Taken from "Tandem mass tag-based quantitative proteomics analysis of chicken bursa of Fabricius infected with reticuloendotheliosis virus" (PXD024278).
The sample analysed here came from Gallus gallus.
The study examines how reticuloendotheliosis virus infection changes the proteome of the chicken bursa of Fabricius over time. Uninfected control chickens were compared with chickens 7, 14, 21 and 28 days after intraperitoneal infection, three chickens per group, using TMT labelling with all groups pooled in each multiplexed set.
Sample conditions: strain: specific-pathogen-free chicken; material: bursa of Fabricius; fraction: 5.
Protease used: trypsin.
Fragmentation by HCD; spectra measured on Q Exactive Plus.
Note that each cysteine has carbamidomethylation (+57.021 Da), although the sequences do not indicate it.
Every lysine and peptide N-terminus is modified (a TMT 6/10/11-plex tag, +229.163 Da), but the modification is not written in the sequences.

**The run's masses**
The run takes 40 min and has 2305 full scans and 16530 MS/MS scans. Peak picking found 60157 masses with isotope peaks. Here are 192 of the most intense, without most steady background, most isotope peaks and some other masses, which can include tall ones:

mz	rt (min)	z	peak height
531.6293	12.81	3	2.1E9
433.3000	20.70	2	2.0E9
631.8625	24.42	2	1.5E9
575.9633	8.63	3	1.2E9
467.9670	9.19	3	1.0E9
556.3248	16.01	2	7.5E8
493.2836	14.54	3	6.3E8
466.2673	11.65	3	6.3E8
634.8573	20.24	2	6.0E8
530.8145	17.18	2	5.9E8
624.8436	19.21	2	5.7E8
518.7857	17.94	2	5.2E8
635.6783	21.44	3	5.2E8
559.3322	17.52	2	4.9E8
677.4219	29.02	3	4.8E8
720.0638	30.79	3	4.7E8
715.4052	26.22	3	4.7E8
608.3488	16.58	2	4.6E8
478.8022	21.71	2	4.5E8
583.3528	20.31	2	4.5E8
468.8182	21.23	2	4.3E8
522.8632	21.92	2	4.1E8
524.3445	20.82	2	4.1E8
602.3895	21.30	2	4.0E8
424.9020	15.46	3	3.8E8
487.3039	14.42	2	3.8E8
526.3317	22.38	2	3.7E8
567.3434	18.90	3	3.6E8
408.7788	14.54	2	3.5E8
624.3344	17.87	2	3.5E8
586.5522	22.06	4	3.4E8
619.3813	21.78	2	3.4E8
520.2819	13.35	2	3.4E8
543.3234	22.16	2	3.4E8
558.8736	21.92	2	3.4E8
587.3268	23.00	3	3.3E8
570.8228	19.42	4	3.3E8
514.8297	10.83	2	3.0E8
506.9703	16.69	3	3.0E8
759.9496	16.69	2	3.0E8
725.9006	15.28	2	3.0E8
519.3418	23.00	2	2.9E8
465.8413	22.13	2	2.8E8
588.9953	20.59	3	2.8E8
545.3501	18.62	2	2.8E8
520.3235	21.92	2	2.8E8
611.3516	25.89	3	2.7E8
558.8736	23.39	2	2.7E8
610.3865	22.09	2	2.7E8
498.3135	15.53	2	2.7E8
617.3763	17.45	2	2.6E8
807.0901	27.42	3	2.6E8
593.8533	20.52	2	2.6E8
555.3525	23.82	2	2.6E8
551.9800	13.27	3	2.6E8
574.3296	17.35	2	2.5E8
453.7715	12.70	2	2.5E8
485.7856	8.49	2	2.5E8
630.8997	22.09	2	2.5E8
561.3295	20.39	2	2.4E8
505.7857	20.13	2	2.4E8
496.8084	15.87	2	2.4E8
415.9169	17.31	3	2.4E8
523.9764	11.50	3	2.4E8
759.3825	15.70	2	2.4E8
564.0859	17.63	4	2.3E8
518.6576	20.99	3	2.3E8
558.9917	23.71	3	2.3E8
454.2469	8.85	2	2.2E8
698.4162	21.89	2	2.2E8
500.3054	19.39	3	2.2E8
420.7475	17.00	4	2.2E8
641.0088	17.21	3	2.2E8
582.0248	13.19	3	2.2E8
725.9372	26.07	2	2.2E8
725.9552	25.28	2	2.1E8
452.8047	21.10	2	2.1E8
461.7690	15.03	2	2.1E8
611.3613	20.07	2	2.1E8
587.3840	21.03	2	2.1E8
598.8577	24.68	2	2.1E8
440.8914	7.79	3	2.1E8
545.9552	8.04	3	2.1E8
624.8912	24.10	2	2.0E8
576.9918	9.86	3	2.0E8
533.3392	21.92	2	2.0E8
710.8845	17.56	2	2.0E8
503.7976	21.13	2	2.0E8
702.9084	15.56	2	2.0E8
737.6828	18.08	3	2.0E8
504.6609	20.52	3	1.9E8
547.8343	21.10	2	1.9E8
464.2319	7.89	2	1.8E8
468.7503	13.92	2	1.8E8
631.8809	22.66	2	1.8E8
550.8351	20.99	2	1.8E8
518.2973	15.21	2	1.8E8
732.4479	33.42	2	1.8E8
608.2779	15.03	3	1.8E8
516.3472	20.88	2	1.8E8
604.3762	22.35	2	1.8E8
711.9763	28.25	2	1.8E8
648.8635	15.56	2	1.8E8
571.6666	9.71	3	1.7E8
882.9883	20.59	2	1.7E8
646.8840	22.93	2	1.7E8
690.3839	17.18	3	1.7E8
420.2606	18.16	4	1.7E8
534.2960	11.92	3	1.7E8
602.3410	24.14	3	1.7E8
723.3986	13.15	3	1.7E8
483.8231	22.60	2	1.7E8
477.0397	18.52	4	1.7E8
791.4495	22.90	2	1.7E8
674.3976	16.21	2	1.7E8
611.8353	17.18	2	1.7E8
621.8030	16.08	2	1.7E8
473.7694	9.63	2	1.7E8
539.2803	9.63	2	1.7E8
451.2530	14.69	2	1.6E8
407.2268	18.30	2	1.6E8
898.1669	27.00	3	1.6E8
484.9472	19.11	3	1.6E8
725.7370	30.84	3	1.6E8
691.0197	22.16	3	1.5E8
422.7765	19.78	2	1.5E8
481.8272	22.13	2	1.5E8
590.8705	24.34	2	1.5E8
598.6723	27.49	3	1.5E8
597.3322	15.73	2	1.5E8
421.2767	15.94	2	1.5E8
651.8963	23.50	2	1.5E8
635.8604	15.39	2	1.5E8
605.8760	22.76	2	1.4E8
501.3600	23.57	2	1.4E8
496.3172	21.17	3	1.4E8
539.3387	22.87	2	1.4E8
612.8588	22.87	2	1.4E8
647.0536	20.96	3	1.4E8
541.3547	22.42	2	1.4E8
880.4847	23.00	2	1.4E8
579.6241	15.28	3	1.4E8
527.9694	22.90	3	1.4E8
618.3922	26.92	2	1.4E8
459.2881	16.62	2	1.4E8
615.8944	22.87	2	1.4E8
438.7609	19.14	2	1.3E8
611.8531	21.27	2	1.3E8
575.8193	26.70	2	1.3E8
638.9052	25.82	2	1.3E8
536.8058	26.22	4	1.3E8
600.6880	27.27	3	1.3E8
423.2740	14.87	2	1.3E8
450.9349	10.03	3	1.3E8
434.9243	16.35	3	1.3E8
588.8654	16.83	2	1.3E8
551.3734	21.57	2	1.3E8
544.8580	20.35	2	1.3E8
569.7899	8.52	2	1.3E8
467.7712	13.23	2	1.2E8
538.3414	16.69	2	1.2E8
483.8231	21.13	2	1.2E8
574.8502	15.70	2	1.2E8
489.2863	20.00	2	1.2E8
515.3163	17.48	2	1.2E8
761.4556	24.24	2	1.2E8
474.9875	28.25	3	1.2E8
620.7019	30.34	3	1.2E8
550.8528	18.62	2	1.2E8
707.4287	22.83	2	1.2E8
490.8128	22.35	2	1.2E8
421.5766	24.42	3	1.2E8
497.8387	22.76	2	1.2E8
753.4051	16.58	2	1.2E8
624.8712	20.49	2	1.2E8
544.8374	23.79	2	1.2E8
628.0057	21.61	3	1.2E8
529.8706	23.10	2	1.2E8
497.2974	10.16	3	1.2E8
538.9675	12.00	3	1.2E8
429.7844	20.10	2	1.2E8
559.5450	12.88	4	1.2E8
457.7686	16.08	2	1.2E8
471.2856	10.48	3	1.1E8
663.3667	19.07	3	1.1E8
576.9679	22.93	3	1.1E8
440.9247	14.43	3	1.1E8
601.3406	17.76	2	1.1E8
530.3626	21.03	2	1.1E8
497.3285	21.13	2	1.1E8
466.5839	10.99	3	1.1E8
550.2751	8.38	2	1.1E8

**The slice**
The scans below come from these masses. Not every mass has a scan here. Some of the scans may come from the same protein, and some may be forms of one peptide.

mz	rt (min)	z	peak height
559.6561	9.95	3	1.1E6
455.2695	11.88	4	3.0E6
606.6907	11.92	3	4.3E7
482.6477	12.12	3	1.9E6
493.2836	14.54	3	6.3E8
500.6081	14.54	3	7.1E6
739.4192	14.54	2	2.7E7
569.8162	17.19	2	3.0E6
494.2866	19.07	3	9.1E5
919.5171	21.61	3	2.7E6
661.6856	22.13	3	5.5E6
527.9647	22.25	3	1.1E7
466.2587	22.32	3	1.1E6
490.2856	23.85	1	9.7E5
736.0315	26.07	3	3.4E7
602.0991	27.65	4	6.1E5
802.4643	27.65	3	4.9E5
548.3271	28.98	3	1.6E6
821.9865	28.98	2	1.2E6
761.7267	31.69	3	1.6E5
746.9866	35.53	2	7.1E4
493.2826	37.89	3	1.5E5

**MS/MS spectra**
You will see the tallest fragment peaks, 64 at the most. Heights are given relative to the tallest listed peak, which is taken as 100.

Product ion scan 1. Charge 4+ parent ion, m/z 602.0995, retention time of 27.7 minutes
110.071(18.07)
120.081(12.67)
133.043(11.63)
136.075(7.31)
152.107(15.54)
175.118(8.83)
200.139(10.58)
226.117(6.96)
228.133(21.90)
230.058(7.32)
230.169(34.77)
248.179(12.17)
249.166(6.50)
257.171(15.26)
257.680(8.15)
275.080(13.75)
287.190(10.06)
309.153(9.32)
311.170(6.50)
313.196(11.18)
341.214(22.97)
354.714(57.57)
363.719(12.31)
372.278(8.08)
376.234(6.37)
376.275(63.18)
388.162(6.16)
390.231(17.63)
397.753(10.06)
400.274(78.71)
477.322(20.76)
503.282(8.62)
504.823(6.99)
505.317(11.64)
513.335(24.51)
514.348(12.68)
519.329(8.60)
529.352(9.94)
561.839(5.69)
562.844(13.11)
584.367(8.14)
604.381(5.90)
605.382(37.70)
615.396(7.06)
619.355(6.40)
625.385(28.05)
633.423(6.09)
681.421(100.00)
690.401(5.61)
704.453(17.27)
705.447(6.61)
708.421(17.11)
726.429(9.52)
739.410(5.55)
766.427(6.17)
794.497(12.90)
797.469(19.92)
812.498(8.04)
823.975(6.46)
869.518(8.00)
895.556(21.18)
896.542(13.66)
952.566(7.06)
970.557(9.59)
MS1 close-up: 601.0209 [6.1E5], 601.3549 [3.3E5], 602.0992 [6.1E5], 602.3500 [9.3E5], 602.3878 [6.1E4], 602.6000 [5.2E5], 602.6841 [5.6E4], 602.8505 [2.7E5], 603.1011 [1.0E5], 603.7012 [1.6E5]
What each peak is:
681.421,y4
400.274,b2
376.275,y1
230.169,cleaved tag
625.385,b4
513.335,y2
341.214,y4++
228.133,NL internal
895.556,y6
797.469,b6
110.071,imm H
708.421,b5-H2O
257.171,y2++
275.080,CN internal
896.542,b7
794.497,y5
133.043,imm C(cam)
200.139,NL-CO internal
397.753,y5++
287.190,b1
726.429,b5
584.367,y3
372.278,a2
504.823,y7++
226.117,PQ internal
388.162,CNL internal
561.839,y8++
Top hit: GLPQTAVCNLNITLPAHK
Probability correct: 0.99
Lower-ranked matches: none in contention

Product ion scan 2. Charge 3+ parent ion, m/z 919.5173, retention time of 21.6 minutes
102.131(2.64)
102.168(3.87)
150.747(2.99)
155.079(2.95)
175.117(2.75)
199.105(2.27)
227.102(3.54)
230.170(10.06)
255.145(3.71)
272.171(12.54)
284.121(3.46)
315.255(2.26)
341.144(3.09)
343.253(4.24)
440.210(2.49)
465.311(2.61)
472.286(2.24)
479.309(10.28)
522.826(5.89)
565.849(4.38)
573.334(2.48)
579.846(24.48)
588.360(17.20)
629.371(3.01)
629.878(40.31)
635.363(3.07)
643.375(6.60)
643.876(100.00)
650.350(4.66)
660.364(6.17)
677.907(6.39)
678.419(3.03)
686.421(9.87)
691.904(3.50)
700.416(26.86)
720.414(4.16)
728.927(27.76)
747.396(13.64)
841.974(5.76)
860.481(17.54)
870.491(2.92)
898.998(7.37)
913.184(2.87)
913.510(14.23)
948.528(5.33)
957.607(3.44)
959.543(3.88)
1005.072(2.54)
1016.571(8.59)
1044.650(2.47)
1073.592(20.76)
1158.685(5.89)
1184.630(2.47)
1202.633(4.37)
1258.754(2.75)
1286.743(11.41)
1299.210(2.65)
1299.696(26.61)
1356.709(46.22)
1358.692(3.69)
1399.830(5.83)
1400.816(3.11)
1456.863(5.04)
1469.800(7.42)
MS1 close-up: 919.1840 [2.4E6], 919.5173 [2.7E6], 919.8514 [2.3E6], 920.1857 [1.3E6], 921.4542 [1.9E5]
What each peak is:
643.876,b7++
1356.709,y14
728.927,b9++
700.416,b8++
1299.696,y13
579.846,b6++
1073.592,y11
860.481,y8
913.510,parent-NH3+++
747.396,y7
272.171,y2
1286.743,b7
479.309,b4++
230.170,cleaved tag
1016.571,y10
1469.800,y15
898.998,b13++
660.364,y6
1158.685,b6
522.826,b5++
1399.830,b8
841.974,b11++
948.528,b14++
650.350,y13++
1202.633,y12
343.253,b1
720.414,b9-NH3++
959.543,y9
255.145,y2-NH3
227.102,PE internal
691.904,b8-NH3++
284.121,GPE internal
957.607,b4
341.144,GPEG internal
635.363,b7-NH3++
870.491,b12++
913.184,parent-H2O+++
1258.754,a7
175.117,y1
1005.072,b15++
440.210,PEGGV internal
573.334,y5
1044.650,b5
1184.630,y12-H2O
315.255,a1
472.286,y4
Top hit: IKQESNQIGPEGGVLSSTTVPR isolated at M+1
Probability correct: 0.99
Lower-ranked matches: none in contention

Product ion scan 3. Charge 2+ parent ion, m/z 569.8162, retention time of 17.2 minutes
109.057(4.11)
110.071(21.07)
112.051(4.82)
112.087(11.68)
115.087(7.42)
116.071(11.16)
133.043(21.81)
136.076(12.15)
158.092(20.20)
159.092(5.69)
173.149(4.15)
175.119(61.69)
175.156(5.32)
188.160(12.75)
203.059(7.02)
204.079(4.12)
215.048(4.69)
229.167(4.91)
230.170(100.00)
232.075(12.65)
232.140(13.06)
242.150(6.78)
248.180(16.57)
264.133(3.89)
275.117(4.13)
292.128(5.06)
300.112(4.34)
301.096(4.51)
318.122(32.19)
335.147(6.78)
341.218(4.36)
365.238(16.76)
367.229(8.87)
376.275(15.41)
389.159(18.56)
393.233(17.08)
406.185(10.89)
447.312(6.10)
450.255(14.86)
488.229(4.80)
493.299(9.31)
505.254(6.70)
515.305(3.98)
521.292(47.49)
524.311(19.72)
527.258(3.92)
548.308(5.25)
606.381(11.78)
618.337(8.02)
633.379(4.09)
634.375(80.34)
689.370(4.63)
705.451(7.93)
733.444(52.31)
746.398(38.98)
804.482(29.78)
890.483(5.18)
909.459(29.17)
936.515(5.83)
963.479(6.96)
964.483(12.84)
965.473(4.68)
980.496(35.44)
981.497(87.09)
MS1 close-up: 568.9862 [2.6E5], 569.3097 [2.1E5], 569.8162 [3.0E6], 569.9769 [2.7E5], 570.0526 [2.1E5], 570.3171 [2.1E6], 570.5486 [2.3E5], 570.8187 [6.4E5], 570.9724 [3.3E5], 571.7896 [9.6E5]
What each peak is:
230.170,cleaved tag
634.375,b4
175.119,y1
733.444,b5
521.292,b3
746.398,y7
318.122,y2-NH3
804.482,b6
133.043,imm C(cam)
158.092,y1-NH3
389.159,y3-NH3
393.233,b1
365.238,a1
450.255,b2
232.075,AC internal
136.076,imm Y
606.381,a4
112.087,imm R-NH3
406.185,y3
493.299,a3
618.337,y5
705.451,a5
335.147,y2
242.150,GAL internal
505.254,y4
488.229,y4-NH3
689.370,y6
341.218,GALV internal
204.079,AC-CO internal
Top hit: YGALVACR
Probability correct: 0.99
Lower-ranked matches: none in contention

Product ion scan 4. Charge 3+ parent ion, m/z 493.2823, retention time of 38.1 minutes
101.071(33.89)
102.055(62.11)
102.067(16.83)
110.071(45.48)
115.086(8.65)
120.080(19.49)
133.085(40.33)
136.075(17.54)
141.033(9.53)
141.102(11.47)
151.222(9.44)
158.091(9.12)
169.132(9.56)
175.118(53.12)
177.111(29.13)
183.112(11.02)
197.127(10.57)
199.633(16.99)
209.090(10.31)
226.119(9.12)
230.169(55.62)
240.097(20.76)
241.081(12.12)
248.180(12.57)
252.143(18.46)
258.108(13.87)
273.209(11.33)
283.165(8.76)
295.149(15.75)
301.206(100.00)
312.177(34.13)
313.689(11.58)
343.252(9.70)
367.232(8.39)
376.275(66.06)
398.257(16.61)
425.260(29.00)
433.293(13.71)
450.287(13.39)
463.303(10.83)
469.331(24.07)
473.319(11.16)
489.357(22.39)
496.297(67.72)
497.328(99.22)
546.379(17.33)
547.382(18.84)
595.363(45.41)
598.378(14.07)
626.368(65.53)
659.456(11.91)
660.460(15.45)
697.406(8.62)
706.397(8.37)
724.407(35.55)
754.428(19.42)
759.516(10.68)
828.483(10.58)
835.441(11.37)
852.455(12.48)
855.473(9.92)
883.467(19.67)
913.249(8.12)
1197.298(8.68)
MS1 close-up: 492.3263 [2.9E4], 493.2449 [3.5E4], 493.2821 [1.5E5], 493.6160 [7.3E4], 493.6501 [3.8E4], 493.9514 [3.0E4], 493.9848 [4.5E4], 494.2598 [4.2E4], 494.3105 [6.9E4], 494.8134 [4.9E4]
What each peak is:
301.206,b1
497.328,b3
496.297,y4
626.368,b4
102.055,imm E
230.169,cleaved tag
175.118,y1
110.071,imm H
595.363,y5
724.407,y6
312.177,y2
101.071,imm Q
425.260,y3
469.331,a3
240.097,EQ-H2O internal
883.467,b6
754.428,b5
398.257,b2
295.149,y2-NH3
598.378,a4
258.108,EQ internal
852.455,y7
835.441,y7-NH3
273.209,a1
197.127,PV internal
855.473,a6
169.132,PV-CO internal
158.091,y1-NH3
706.397,y6-H2O
Top hit: APVEQEVAIHR
Probability correct: 0.99
Lower-ranked matches: none in contention

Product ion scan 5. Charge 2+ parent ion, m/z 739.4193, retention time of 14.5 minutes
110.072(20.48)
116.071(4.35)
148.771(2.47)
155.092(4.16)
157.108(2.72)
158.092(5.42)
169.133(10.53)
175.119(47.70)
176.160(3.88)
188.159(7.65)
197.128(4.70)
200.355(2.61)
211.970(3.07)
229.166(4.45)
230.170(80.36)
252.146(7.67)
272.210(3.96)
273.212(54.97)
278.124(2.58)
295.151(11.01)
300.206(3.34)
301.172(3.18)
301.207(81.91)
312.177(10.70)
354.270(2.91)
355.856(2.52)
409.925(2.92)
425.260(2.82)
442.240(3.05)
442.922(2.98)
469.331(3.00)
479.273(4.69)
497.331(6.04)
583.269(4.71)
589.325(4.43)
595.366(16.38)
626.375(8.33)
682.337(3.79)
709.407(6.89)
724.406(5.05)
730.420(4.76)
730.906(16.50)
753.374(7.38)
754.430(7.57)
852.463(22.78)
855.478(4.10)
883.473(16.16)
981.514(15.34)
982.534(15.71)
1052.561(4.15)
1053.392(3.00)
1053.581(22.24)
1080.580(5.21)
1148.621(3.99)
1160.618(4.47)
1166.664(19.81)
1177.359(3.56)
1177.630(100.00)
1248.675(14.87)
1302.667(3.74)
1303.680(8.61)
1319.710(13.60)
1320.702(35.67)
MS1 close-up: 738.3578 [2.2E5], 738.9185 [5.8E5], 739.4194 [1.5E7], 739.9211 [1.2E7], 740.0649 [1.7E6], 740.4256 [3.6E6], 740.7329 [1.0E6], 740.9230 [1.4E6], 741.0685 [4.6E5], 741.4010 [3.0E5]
Same neutral mass as scan 4, at another charge, but 24 min earlier. Shared peaks include that scan's b5, b6, y1, y2, y3, y5, y6 and y7.
What each peak is:
1177.630,y10
301.207,b1
230.170,cleaved tag
273.212,a1
175.119,y1
852.463,y7
1053.581,b8
110.072,imm H
1166.664,b9
730.906,parent-NH3++
595.366,y5
883.473,b6
982.534,b7
981.514,y8
295.151,y2-NH3
312.177,y2
169.133,PV-CO internal
626.375,b4
754.430,b5
497.331,b3
158.092,y1-NH3
1080.580,y9
724.406,y6
730.420,parent-H2O++
583.269,PVEQE internal
197.128,PV internal
479.273,y4-NH3
1160.618,y10-NH3
589.325,y10++
855.478,a6
682.337,PVEQEV internal
469.331,a3
425.260,y3
157.108,y1-H2O
Top hit: APVEQEVAIHR
Probability correct: 0.99
Lower-ranked matches: none in contention

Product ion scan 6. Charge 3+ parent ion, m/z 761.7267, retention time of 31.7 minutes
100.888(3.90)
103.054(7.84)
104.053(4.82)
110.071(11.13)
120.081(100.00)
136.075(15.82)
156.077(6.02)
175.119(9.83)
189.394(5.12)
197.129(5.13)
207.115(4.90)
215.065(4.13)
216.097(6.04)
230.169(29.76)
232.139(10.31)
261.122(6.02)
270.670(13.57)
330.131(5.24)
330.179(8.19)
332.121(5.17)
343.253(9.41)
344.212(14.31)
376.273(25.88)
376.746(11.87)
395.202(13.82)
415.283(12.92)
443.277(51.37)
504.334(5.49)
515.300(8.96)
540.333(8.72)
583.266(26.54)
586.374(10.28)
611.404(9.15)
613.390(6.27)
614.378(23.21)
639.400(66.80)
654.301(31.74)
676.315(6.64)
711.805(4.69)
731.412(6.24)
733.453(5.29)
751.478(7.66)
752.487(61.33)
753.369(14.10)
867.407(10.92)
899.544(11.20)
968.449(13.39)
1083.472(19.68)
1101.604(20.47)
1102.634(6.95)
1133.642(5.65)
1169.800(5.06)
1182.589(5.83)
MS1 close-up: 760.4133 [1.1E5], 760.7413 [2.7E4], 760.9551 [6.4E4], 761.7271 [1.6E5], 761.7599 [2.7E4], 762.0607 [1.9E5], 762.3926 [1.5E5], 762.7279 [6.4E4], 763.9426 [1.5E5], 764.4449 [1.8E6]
What each peak is:
120.081,imm F
639.400,b4
752.487,b5
443.277,b2
654.301,y6
230.169,cleaved tag
583.266,y5
1101.604,b8
1083.472,y10
136.075,imm Y
344.212,b1
753.369,y7
395.202,y3
968.449,y9
415.283,a2
899.544,b6
867.407,y8
232.139,y2
175.119,y1
611.404,a4
540.333,b3
216.097,TN internal
197.129,VP internal
104.053,imm M
Top hit: NVPVLFSDVDTNVAGMYGR
Probability correct: 0.99
Lower-ranked matches: none in contention

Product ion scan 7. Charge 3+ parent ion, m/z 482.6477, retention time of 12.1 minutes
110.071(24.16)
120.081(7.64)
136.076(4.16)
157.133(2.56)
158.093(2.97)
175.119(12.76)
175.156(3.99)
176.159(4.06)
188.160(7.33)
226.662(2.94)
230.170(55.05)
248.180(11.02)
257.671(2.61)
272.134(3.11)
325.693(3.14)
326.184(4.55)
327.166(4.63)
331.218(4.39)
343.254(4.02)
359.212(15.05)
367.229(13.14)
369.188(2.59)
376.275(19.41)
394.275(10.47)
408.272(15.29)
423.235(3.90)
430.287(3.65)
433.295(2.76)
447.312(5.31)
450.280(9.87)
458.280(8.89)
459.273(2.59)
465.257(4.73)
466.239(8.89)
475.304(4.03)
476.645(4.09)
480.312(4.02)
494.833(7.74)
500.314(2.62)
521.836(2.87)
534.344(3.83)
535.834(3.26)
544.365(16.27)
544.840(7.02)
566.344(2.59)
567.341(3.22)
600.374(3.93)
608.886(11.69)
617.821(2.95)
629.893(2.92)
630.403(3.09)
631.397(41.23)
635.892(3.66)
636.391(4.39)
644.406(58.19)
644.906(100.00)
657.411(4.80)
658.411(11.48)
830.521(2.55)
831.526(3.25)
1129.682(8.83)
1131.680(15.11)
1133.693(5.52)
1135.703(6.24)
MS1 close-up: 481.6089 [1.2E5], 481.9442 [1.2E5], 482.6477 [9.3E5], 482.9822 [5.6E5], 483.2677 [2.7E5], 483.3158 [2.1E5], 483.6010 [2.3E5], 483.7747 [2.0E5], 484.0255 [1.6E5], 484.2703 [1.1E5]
What each peak is:
230.170,cleaved tag
631.397,y4
376.275,y1
544.365,y6++
408.272,b3++
359.212,b1
458.280,b2
494.833,y5++
447.312,y2
331.218,a1
476.645,parent-H2O+++
534.344,y3
430.287,a2
535.834,b6++
500.314,b5++
Top hit: EVKPSAK
Probability correct: 0.99
Lower-ranked matches: none in contention

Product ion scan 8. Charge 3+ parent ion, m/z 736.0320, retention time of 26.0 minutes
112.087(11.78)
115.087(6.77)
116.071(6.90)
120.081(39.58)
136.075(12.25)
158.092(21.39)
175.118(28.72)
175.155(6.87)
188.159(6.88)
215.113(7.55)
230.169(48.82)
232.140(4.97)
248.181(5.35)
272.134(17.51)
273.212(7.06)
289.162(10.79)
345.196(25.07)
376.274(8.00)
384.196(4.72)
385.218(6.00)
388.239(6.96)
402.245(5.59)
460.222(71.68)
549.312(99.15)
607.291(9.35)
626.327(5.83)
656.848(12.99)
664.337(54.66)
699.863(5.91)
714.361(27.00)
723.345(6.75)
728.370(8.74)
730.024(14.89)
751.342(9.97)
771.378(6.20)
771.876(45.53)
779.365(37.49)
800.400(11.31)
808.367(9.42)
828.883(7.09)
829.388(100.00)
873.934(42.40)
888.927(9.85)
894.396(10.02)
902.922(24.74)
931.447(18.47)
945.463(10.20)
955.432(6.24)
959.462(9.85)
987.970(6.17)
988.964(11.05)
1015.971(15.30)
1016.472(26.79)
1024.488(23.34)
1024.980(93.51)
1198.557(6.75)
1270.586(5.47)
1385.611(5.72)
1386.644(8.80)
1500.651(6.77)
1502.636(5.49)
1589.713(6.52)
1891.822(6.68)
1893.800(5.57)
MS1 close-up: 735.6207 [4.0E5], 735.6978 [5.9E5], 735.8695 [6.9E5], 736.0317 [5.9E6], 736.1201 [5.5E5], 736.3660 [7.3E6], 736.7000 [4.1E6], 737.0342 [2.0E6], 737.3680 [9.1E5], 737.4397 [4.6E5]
What each peak is:
829.388,b11++
549.312,y5
460.222,b2
664.337,y6
230.169,cleaved tag
771.876,b10++
873.934,y14++
120.081,imm F
779.365,y7
175.118,y1
714.361,b9++
345.196,b1
902.922,b12++
158.092,y1-NH3
931.447,y15++
272.134,y3-NH3
730.024,parent-H2O+++
656.848,b8++
112.087,imm R-NH3
800.400,y13++
289.162,y3
894.396,y8
751.342,b5
959.462,b13++
808.367,b6
607.291,b3
728.370,y11++
215.113,y2-NH3
723.345,a5
955.432,b7
987.970,b14++
385.218,y4-NH3
699.863,y10++
626.327,y9++
402.245,y4
232.140,y2
Top hit: DDFGSGFKDDDFLGGR
Probability correct: 0.99
Lower-ranked matches: none in contention

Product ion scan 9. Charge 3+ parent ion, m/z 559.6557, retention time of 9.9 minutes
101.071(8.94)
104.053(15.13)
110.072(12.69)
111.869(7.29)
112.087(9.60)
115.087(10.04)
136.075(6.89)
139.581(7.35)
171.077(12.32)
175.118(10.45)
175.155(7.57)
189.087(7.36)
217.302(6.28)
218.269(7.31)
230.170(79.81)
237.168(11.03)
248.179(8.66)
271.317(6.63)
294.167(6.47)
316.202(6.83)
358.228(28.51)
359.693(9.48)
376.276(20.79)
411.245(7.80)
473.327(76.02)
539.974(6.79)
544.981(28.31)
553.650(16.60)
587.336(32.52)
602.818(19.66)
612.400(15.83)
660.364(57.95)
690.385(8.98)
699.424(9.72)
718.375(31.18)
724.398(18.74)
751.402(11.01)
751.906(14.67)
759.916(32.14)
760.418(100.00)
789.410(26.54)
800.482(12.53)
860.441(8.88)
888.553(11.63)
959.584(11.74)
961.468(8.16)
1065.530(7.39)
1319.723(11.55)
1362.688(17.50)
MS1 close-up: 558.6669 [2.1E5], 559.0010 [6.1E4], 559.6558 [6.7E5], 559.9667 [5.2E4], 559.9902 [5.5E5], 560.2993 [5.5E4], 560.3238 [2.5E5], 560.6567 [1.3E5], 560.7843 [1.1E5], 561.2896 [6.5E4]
What each peak is:
230.170,cleaved tag
473.327,y2
660.364,y10++
587.336,b3
718.375,b4
358.228,b1
789.410,b5
376.276,y1
602.818,b9++
553.650,parent-H2O+++
612.400,y3-NH3
104.053,imm M
800.482,y5-NH3
171.077,TS-H2O internal
959.584,y7
888.553,y6
1319.723,y10
237.168,y2++
112.087,imm R-NH3
101.071,imm Q
860.441,b6
189.087,TS internal
Top hit: QTQMAATSRPK
Probability correct: 0.99
Lower-ranked matches: none in contention

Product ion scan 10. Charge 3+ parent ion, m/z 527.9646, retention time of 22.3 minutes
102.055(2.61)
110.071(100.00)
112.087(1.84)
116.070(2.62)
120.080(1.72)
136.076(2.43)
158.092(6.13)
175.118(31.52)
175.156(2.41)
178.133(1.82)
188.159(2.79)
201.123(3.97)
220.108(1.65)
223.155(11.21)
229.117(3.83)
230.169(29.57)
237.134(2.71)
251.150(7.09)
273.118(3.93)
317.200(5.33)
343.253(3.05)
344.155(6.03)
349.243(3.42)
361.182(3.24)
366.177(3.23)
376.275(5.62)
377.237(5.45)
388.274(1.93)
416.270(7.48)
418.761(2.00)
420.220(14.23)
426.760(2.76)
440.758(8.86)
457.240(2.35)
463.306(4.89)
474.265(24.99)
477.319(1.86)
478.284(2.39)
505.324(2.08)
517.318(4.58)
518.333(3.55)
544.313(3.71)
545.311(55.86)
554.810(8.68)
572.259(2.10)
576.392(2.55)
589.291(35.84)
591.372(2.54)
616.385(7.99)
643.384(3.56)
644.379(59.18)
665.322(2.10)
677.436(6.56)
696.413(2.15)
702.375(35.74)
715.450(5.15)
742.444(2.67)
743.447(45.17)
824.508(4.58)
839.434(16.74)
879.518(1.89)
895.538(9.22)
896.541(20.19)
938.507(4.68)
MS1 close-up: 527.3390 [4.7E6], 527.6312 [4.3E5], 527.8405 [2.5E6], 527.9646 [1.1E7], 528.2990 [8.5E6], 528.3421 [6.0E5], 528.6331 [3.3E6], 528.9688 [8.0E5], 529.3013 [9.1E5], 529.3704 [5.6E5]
What each peak is:
110.071,imm H
644.379,b4
545.311,b3
743.447,b5
589.291,y5
702.375,y6
175.118,y1
230.169,cleaved tag
474.265,y4
839.434,y7
420.220,y7++
223.155,HI-CO internal
440.758,b6++
554.810,b8++
616.385,a4
416.270,b2
251.150,HI internal
158.092,y1-NH3
344.155,y3-NH3
317.200,b1
715.450,a5
938.507,y8
517.318,a3
201.123,VE-CO internal
273.118,y2-NH3
229.117,VE internal
361.182,y3
366.177,HID internal
237.134,VH internal
102.055,imm E
457.240,y4-NH3
388.274,a2
112.087,imm R-NH3
Top hit: SVEVVHIDIADR
Probability correct: 0.99
Lower-ranked matches: none in contention

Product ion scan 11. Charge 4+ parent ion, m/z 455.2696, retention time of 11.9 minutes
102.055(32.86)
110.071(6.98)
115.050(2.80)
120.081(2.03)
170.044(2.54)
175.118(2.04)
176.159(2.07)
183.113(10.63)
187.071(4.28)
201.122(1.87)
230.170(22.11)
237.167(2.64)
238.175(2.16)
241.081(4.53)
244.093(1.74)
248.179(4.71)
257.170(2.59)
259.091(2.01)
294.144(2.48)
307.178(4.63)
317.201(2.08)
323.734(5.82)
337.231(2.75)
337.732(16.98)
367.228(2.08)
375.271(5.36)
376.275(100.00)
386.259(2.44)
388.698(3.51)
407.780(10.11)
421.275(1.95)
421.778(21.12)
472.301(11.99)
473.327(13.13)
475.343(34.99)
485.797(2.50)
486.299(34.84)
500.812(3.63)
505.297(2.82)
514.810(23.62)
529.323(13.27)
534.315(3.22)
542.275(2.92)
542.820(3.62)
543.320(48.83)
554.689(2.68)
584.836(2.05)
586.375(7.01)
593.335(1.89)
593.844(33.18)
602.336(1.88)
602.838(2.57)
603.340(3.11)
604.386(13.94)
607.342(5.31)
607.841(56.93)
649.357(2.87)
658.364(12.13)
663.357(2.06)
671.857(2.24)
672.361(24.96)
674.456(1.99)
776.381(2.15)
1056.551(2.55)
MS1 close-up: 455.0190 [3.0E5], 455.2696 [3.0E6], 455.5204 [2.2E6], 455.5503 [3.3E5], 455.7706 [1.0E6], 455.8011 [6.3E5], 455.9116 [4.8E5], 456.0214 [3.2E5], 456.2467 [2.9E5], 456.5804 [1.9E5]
What each peak is:
376.275,y1
607.841,b8++
543.320,b7++
475.343,y2
486.299,b5++
102.055,imm E
672.361,b9++
514.810,b6++
230.170,cleaved tag
421.778,b4++
337.732,b2++
604.386,y3
586.375,y3-H2O
241.081,EE-H2O internal
187.071,EG internal
534.315,b7-H2O++
115.050,GG internal
386.259,b3++
238.175,y2++
317.201,b1
663.357,b9-H2O++
259.091,EE internal
674.456,b2
244.093,EGG internal
Top hit: SKPAEGGEEVK
Probability correct: 0.99
Lower-ranked matches: none in contention

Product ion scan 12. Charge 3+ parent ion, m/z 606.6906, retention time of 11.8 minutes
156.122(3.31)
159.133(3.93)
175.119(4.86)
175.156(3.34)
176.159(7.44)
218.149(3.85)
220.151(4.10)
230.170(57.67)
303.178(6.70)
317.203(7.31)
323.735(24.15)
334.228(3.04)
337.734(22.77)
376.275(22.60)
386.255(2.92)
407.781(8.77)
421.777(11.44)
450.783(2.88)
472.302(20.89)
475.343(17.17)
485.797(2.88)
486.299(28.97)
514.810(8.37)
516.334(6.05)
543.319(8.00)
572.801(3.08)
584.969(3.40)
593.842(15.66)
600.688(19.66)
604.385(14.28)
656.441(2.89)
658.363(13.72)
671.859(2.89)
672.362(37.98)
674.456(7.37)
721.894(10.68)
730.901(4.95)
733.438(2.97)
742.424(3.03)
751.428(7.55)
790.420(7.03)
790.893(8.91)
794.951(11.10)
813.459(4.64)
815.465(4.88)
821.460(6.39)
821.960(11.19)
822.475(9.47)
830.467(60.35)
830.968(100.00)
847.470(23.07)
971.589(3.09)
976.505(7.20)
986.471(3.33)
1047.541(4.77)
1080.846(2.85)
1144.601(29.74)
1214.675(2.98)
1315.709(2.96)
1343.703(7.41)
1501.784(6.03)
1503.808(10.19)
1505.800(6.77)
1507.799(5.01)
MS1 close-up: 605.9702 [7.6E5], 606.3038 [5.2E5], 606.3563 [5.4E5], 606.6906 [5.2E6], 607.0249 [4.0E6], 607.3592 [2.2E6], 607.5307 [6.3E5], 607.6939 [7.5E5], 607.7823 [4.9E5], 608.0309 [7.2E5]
The same neutral mass as scan 11, at another charge and at about the same time. Shared peaks include that scan's b4++, b5++, b6++, b7++, b9++, y1, y2 and y3.
What each peak is:
230.170,cleaved tag
672.362,b9++
1144.601,y9
486.299,b5++
847.470,y6
337.734,b2++
376.275,y1
600.688,parent-H2O+++
475.343,y2
604.385,y3
421.777,b4++
721.894,b10++
514.810,b6++
543.319,b7++
751.428,y10++
1343.703,b9
674.456,b2
317.203,b1
976.505,y7
1047.541,y8
971.589,b5
572.801,y9++
742.424,y10-H2O++
1214.675,b8
733.438,y4
386.255,b3++
656.441,b2-H2O
Top hit: SKPAEGGEEVK
Probability correct: 0.99
Lower-ranked matches: none in contention

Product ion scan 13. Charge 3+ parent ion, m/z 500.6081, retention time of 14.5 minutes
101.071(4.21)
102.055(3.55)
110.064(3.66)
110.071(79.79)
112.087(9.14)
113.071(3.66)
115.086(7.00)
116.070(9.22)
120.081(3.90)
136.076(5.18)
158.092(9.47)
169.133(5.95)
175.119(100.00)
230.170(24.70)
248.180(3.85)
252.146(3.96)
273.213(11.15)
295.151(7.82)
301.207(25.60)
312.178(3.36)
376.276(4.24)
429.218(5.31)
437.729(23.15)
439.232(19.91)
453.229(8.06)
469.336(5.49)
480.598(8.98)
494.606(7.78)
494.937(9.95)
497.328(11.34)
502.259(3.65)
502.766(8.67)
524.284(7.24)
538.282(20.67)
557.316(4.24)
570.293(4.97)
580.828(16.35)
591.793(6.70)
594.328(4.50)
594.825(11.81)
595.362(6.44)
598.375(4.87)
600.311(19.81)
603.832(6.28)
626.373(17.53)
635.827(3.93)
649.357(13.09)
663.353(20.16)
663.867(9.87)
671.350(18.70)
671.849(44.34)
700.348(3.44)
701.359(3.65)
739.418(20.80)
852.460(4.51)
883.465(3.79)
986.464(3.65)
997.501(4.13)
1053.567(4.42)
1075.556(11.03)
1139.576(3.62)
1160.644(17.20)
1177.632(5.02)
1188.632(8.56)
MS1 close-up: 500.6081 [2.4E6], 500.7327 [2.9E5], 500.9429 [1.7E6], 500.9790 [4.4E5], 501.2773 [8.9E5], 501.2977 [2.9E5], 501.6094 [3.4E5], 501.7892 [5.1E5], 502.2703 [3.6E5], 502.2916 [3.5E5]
Relative to scan 4, this peptide measures about 21.98 Da heavier. Shared peaks include scan 4's b1, b3, b4, y1, y2 and y5.
What each peak is:
175.119,y1
110.071,imm H
301.207,b1
230.170,cleaved tag
437.729,y7++
663.353,b10++
600.311,y10++
626.373,b4
1160.644,a9
497.328,b3
273.213,a1
1075.556,b8
494.937,parent-NH3+++
158.092,y1-NH3
112.087,imm R-NH3
1188.632,b9
295.151,y2-NH3
494.606,parent-H2O+++
591.793,y10-NH3++
595.362,y5
469.336,a3
429.218,y7-NH3++
598.375,a4
101.071,imm Q
986.464,y8-NH3
102.055,imm E
312.178,y2
Top hit: APVEQEVAIHR, carrying a sodium ion in place of a proton (+21.982 Da) at an undetermined site
Probability correct: 0.90
Lower-ranked matches: none in contention

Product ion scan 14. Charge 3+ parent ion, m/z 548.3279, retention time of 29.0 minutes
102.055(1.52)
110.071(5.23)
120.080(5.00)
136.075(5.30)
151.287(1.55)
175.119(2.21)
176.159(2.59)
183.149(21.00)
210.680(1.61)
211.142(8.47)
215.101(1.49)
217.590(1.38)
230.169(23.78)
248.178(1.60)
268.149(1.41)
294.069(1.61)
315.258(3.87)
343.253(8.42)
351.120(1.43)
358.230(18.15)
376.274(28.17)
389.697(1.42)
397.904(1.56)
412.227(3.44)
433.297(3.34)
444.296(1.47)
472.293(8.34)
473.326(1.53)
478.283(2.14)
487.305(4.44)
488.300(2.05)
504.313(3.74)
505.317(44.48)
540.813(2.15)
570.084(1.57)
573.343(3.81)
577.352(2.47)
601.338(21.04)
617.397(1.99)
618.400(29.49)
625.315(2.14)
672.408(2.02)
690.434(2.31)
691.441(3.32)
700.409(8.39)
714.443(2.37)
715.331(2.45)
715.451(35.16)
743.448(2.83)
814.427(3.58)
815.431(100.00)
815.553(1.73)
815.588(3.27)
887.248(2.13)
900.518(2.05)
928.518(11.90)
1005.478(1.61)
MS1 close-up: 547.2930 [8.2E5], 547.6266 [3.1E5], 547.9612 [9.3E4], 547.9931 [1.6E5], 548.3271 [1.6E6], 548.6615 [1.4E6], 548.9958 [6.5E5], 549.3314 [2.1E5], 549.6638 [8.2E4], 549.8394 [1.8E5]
What each peak is:
815.431,b5
505.317,y2
715.451,y4
618.400,y3
376.274,y1
230.169,cleaved tag
601.338,b3
183.149,LP-CO internal
358.230,y4++
928.518,b6
211.142,LP internal
343.253,b1
700.409,b4
472.293,b2
487.305,y2-H2O
315.258,a1
573.343,a3
900.518,a6
672.408,a4
102.055,imm E
215.101,VD internal
444.296,a2
Top hit: IEEVDLPLEK
Probability correct: 0.99
Lower-ranked matches: none in contention

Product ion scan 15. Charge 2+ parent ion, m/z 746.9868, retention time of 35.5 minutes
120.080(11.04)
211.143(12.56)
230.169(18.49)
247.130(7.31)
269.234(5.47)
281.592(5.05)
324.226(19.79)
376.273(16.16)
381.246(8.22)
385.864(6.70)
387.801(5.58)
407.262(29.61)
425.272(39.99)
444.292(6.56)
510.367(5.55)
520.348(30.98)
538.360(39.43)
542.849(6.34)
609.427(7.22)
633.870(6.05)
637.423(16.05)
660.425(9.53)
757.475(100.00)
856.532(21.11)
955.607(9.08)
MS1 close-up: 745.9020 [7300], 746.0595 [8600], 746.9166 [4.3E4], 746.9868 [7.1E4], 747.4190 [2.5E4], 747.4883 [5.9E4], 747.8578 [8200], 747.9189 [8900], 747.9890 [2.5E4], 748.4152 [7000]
What each peak is: none
Top hit: unassigned

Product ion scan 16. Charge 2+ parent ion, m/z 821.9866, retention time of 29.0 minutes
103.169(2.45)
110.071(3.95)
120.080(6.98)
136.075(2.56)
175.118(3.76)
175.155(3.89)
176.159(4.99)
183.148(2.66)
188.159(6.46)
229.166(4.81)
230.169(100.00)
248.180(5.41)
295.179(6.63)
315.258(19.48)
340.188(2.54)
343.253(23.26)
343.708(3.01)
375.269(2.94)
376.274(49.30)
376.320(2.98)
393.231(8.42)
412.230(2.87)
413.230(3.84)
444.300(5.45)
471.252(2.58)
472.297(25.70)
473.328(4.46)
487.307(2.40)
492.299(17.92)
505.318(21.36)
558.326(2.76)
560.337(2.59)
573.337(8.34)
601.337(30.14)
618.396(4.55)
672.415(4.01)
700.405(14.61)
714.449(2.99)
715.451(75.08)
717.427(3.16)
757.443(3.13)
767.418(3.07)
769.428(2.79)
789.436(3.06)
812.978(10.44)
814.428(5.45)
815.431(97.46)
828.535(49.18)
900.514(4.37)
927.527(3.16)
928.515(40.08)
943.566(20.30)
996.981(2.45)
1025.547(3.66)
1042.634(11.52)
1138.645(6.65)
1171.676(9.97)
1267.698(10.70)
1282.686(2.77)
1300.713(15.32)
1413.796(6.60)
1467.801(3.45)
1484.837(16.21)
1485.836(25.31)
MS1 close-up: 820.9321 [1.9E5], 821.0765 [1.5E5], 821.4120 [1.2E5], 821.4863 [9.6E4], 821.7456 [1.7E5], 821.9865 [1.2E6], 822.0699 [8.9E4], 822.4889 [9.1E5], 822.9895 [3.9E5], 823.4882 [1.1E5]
The same neutral mass as scan 14, in a different charge state and at about the same time. Shared peaks include that scan's b3, b4, b5, b6, y1, y2, y3 and y4.
What each peak is:
230.169,cleaved tag
815.431,b5
715.451,y4
376.274,y1
828.535,y5
928.515,b6
601.337,b3
472.297,b2
343.253,b1
505.318,y2
943.566,y6
315.258,a1
1300.713,y9
700.405,b4
1042.634,y7
1267.698,b9
812.978,parent-H2O++
1171.676,y8
573.337,a3
1138.645,b8
444.300,a2
618.396,y3
900.514,a6
340.188,PLE internal
487.307,y2-H2O
Top hit: IEEVDLPLEK
Probability correct: 0.99
Lower-ranked matches: none in contention

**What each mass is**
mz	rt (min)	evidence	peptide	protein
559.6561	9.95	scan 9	QTQMAATSRPK	HP1BP3
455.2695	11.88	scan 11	SKPAEGGEEVK	HP1BP3
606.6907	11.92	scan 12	SKPAEGGEEVK	HP1BP3
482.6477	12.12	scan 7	EVKPSAK	HP1BP3
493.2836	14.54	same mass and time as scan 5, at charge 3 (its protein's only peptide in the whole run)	APVEQEVAIHR	RPS20 (rests on one peptide)
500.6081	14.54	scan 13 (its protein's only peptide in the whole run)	APVEQEVAIHR with a sodium ion in place of a proton (+21.982 Da) (unlocalised)	RPS20 (rests on one peptide)
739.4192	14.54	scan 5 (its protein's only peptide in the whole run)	APVEQEVAIHR	RPS20 (rests on one peptide)
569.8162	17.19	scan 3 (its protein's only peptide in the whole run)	YGALVACR	Translation elongation factor EFTs/EF1B dimerisation domain-containing protein (A0A8V1A944) (rests on one peptide)
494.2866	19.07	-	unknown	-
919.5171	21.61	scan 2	IKQESNQIGPEGGVLSSTTVPR isolated at M+1	ANK3
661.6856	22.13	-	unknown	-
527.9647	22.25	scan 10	SVEVVHIDIADR	Phosphatidylinositol transfer protein beta isoform (Q5ZIY2)
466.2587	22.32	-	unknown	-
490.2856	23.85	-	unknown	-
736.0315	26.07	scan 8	DDFGSGFKDDDFLGGR	EIF4H
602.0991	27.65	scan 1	GLPQTAVCNLNITLPAHK	ANK3
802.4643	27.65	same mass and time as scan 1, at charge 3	GLPQTAVCNLNITLPAHK	ANK3
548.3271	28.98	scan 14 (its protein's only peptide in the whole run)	IEEVDLPLEK	PRMT3 (rests on one peptide)
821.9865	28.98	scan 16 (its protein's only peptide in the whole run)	IEEVDLPLEK	PRMT3 (rests on one peptide)
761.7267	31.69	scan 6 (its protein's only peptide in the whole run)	NVPVLFSDVDTNVAGMYGR	GOLGA5 (rests on one peptide)
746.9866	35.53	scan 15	unknown	-
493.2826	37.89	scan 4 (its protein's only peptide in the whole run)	APVEQEVAIHR	RPS20 (rests on one peptide)

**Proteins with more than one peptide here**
- Scans 1 and 2: 2 peptides of Ankyrin 3 (ANK3, A0A8V0XYM2). These scans cover residues 1134-1155 and 1417-1434 of its 1952 residues.
- Scans 7, 9, 11 and 12: 3 peptides of Heterochromatin protein 1-binding protein 3 (HP1BP3, Q5ZM33). These scans cover residues 55-65, 151-161 and 540-546 of its 559 residues.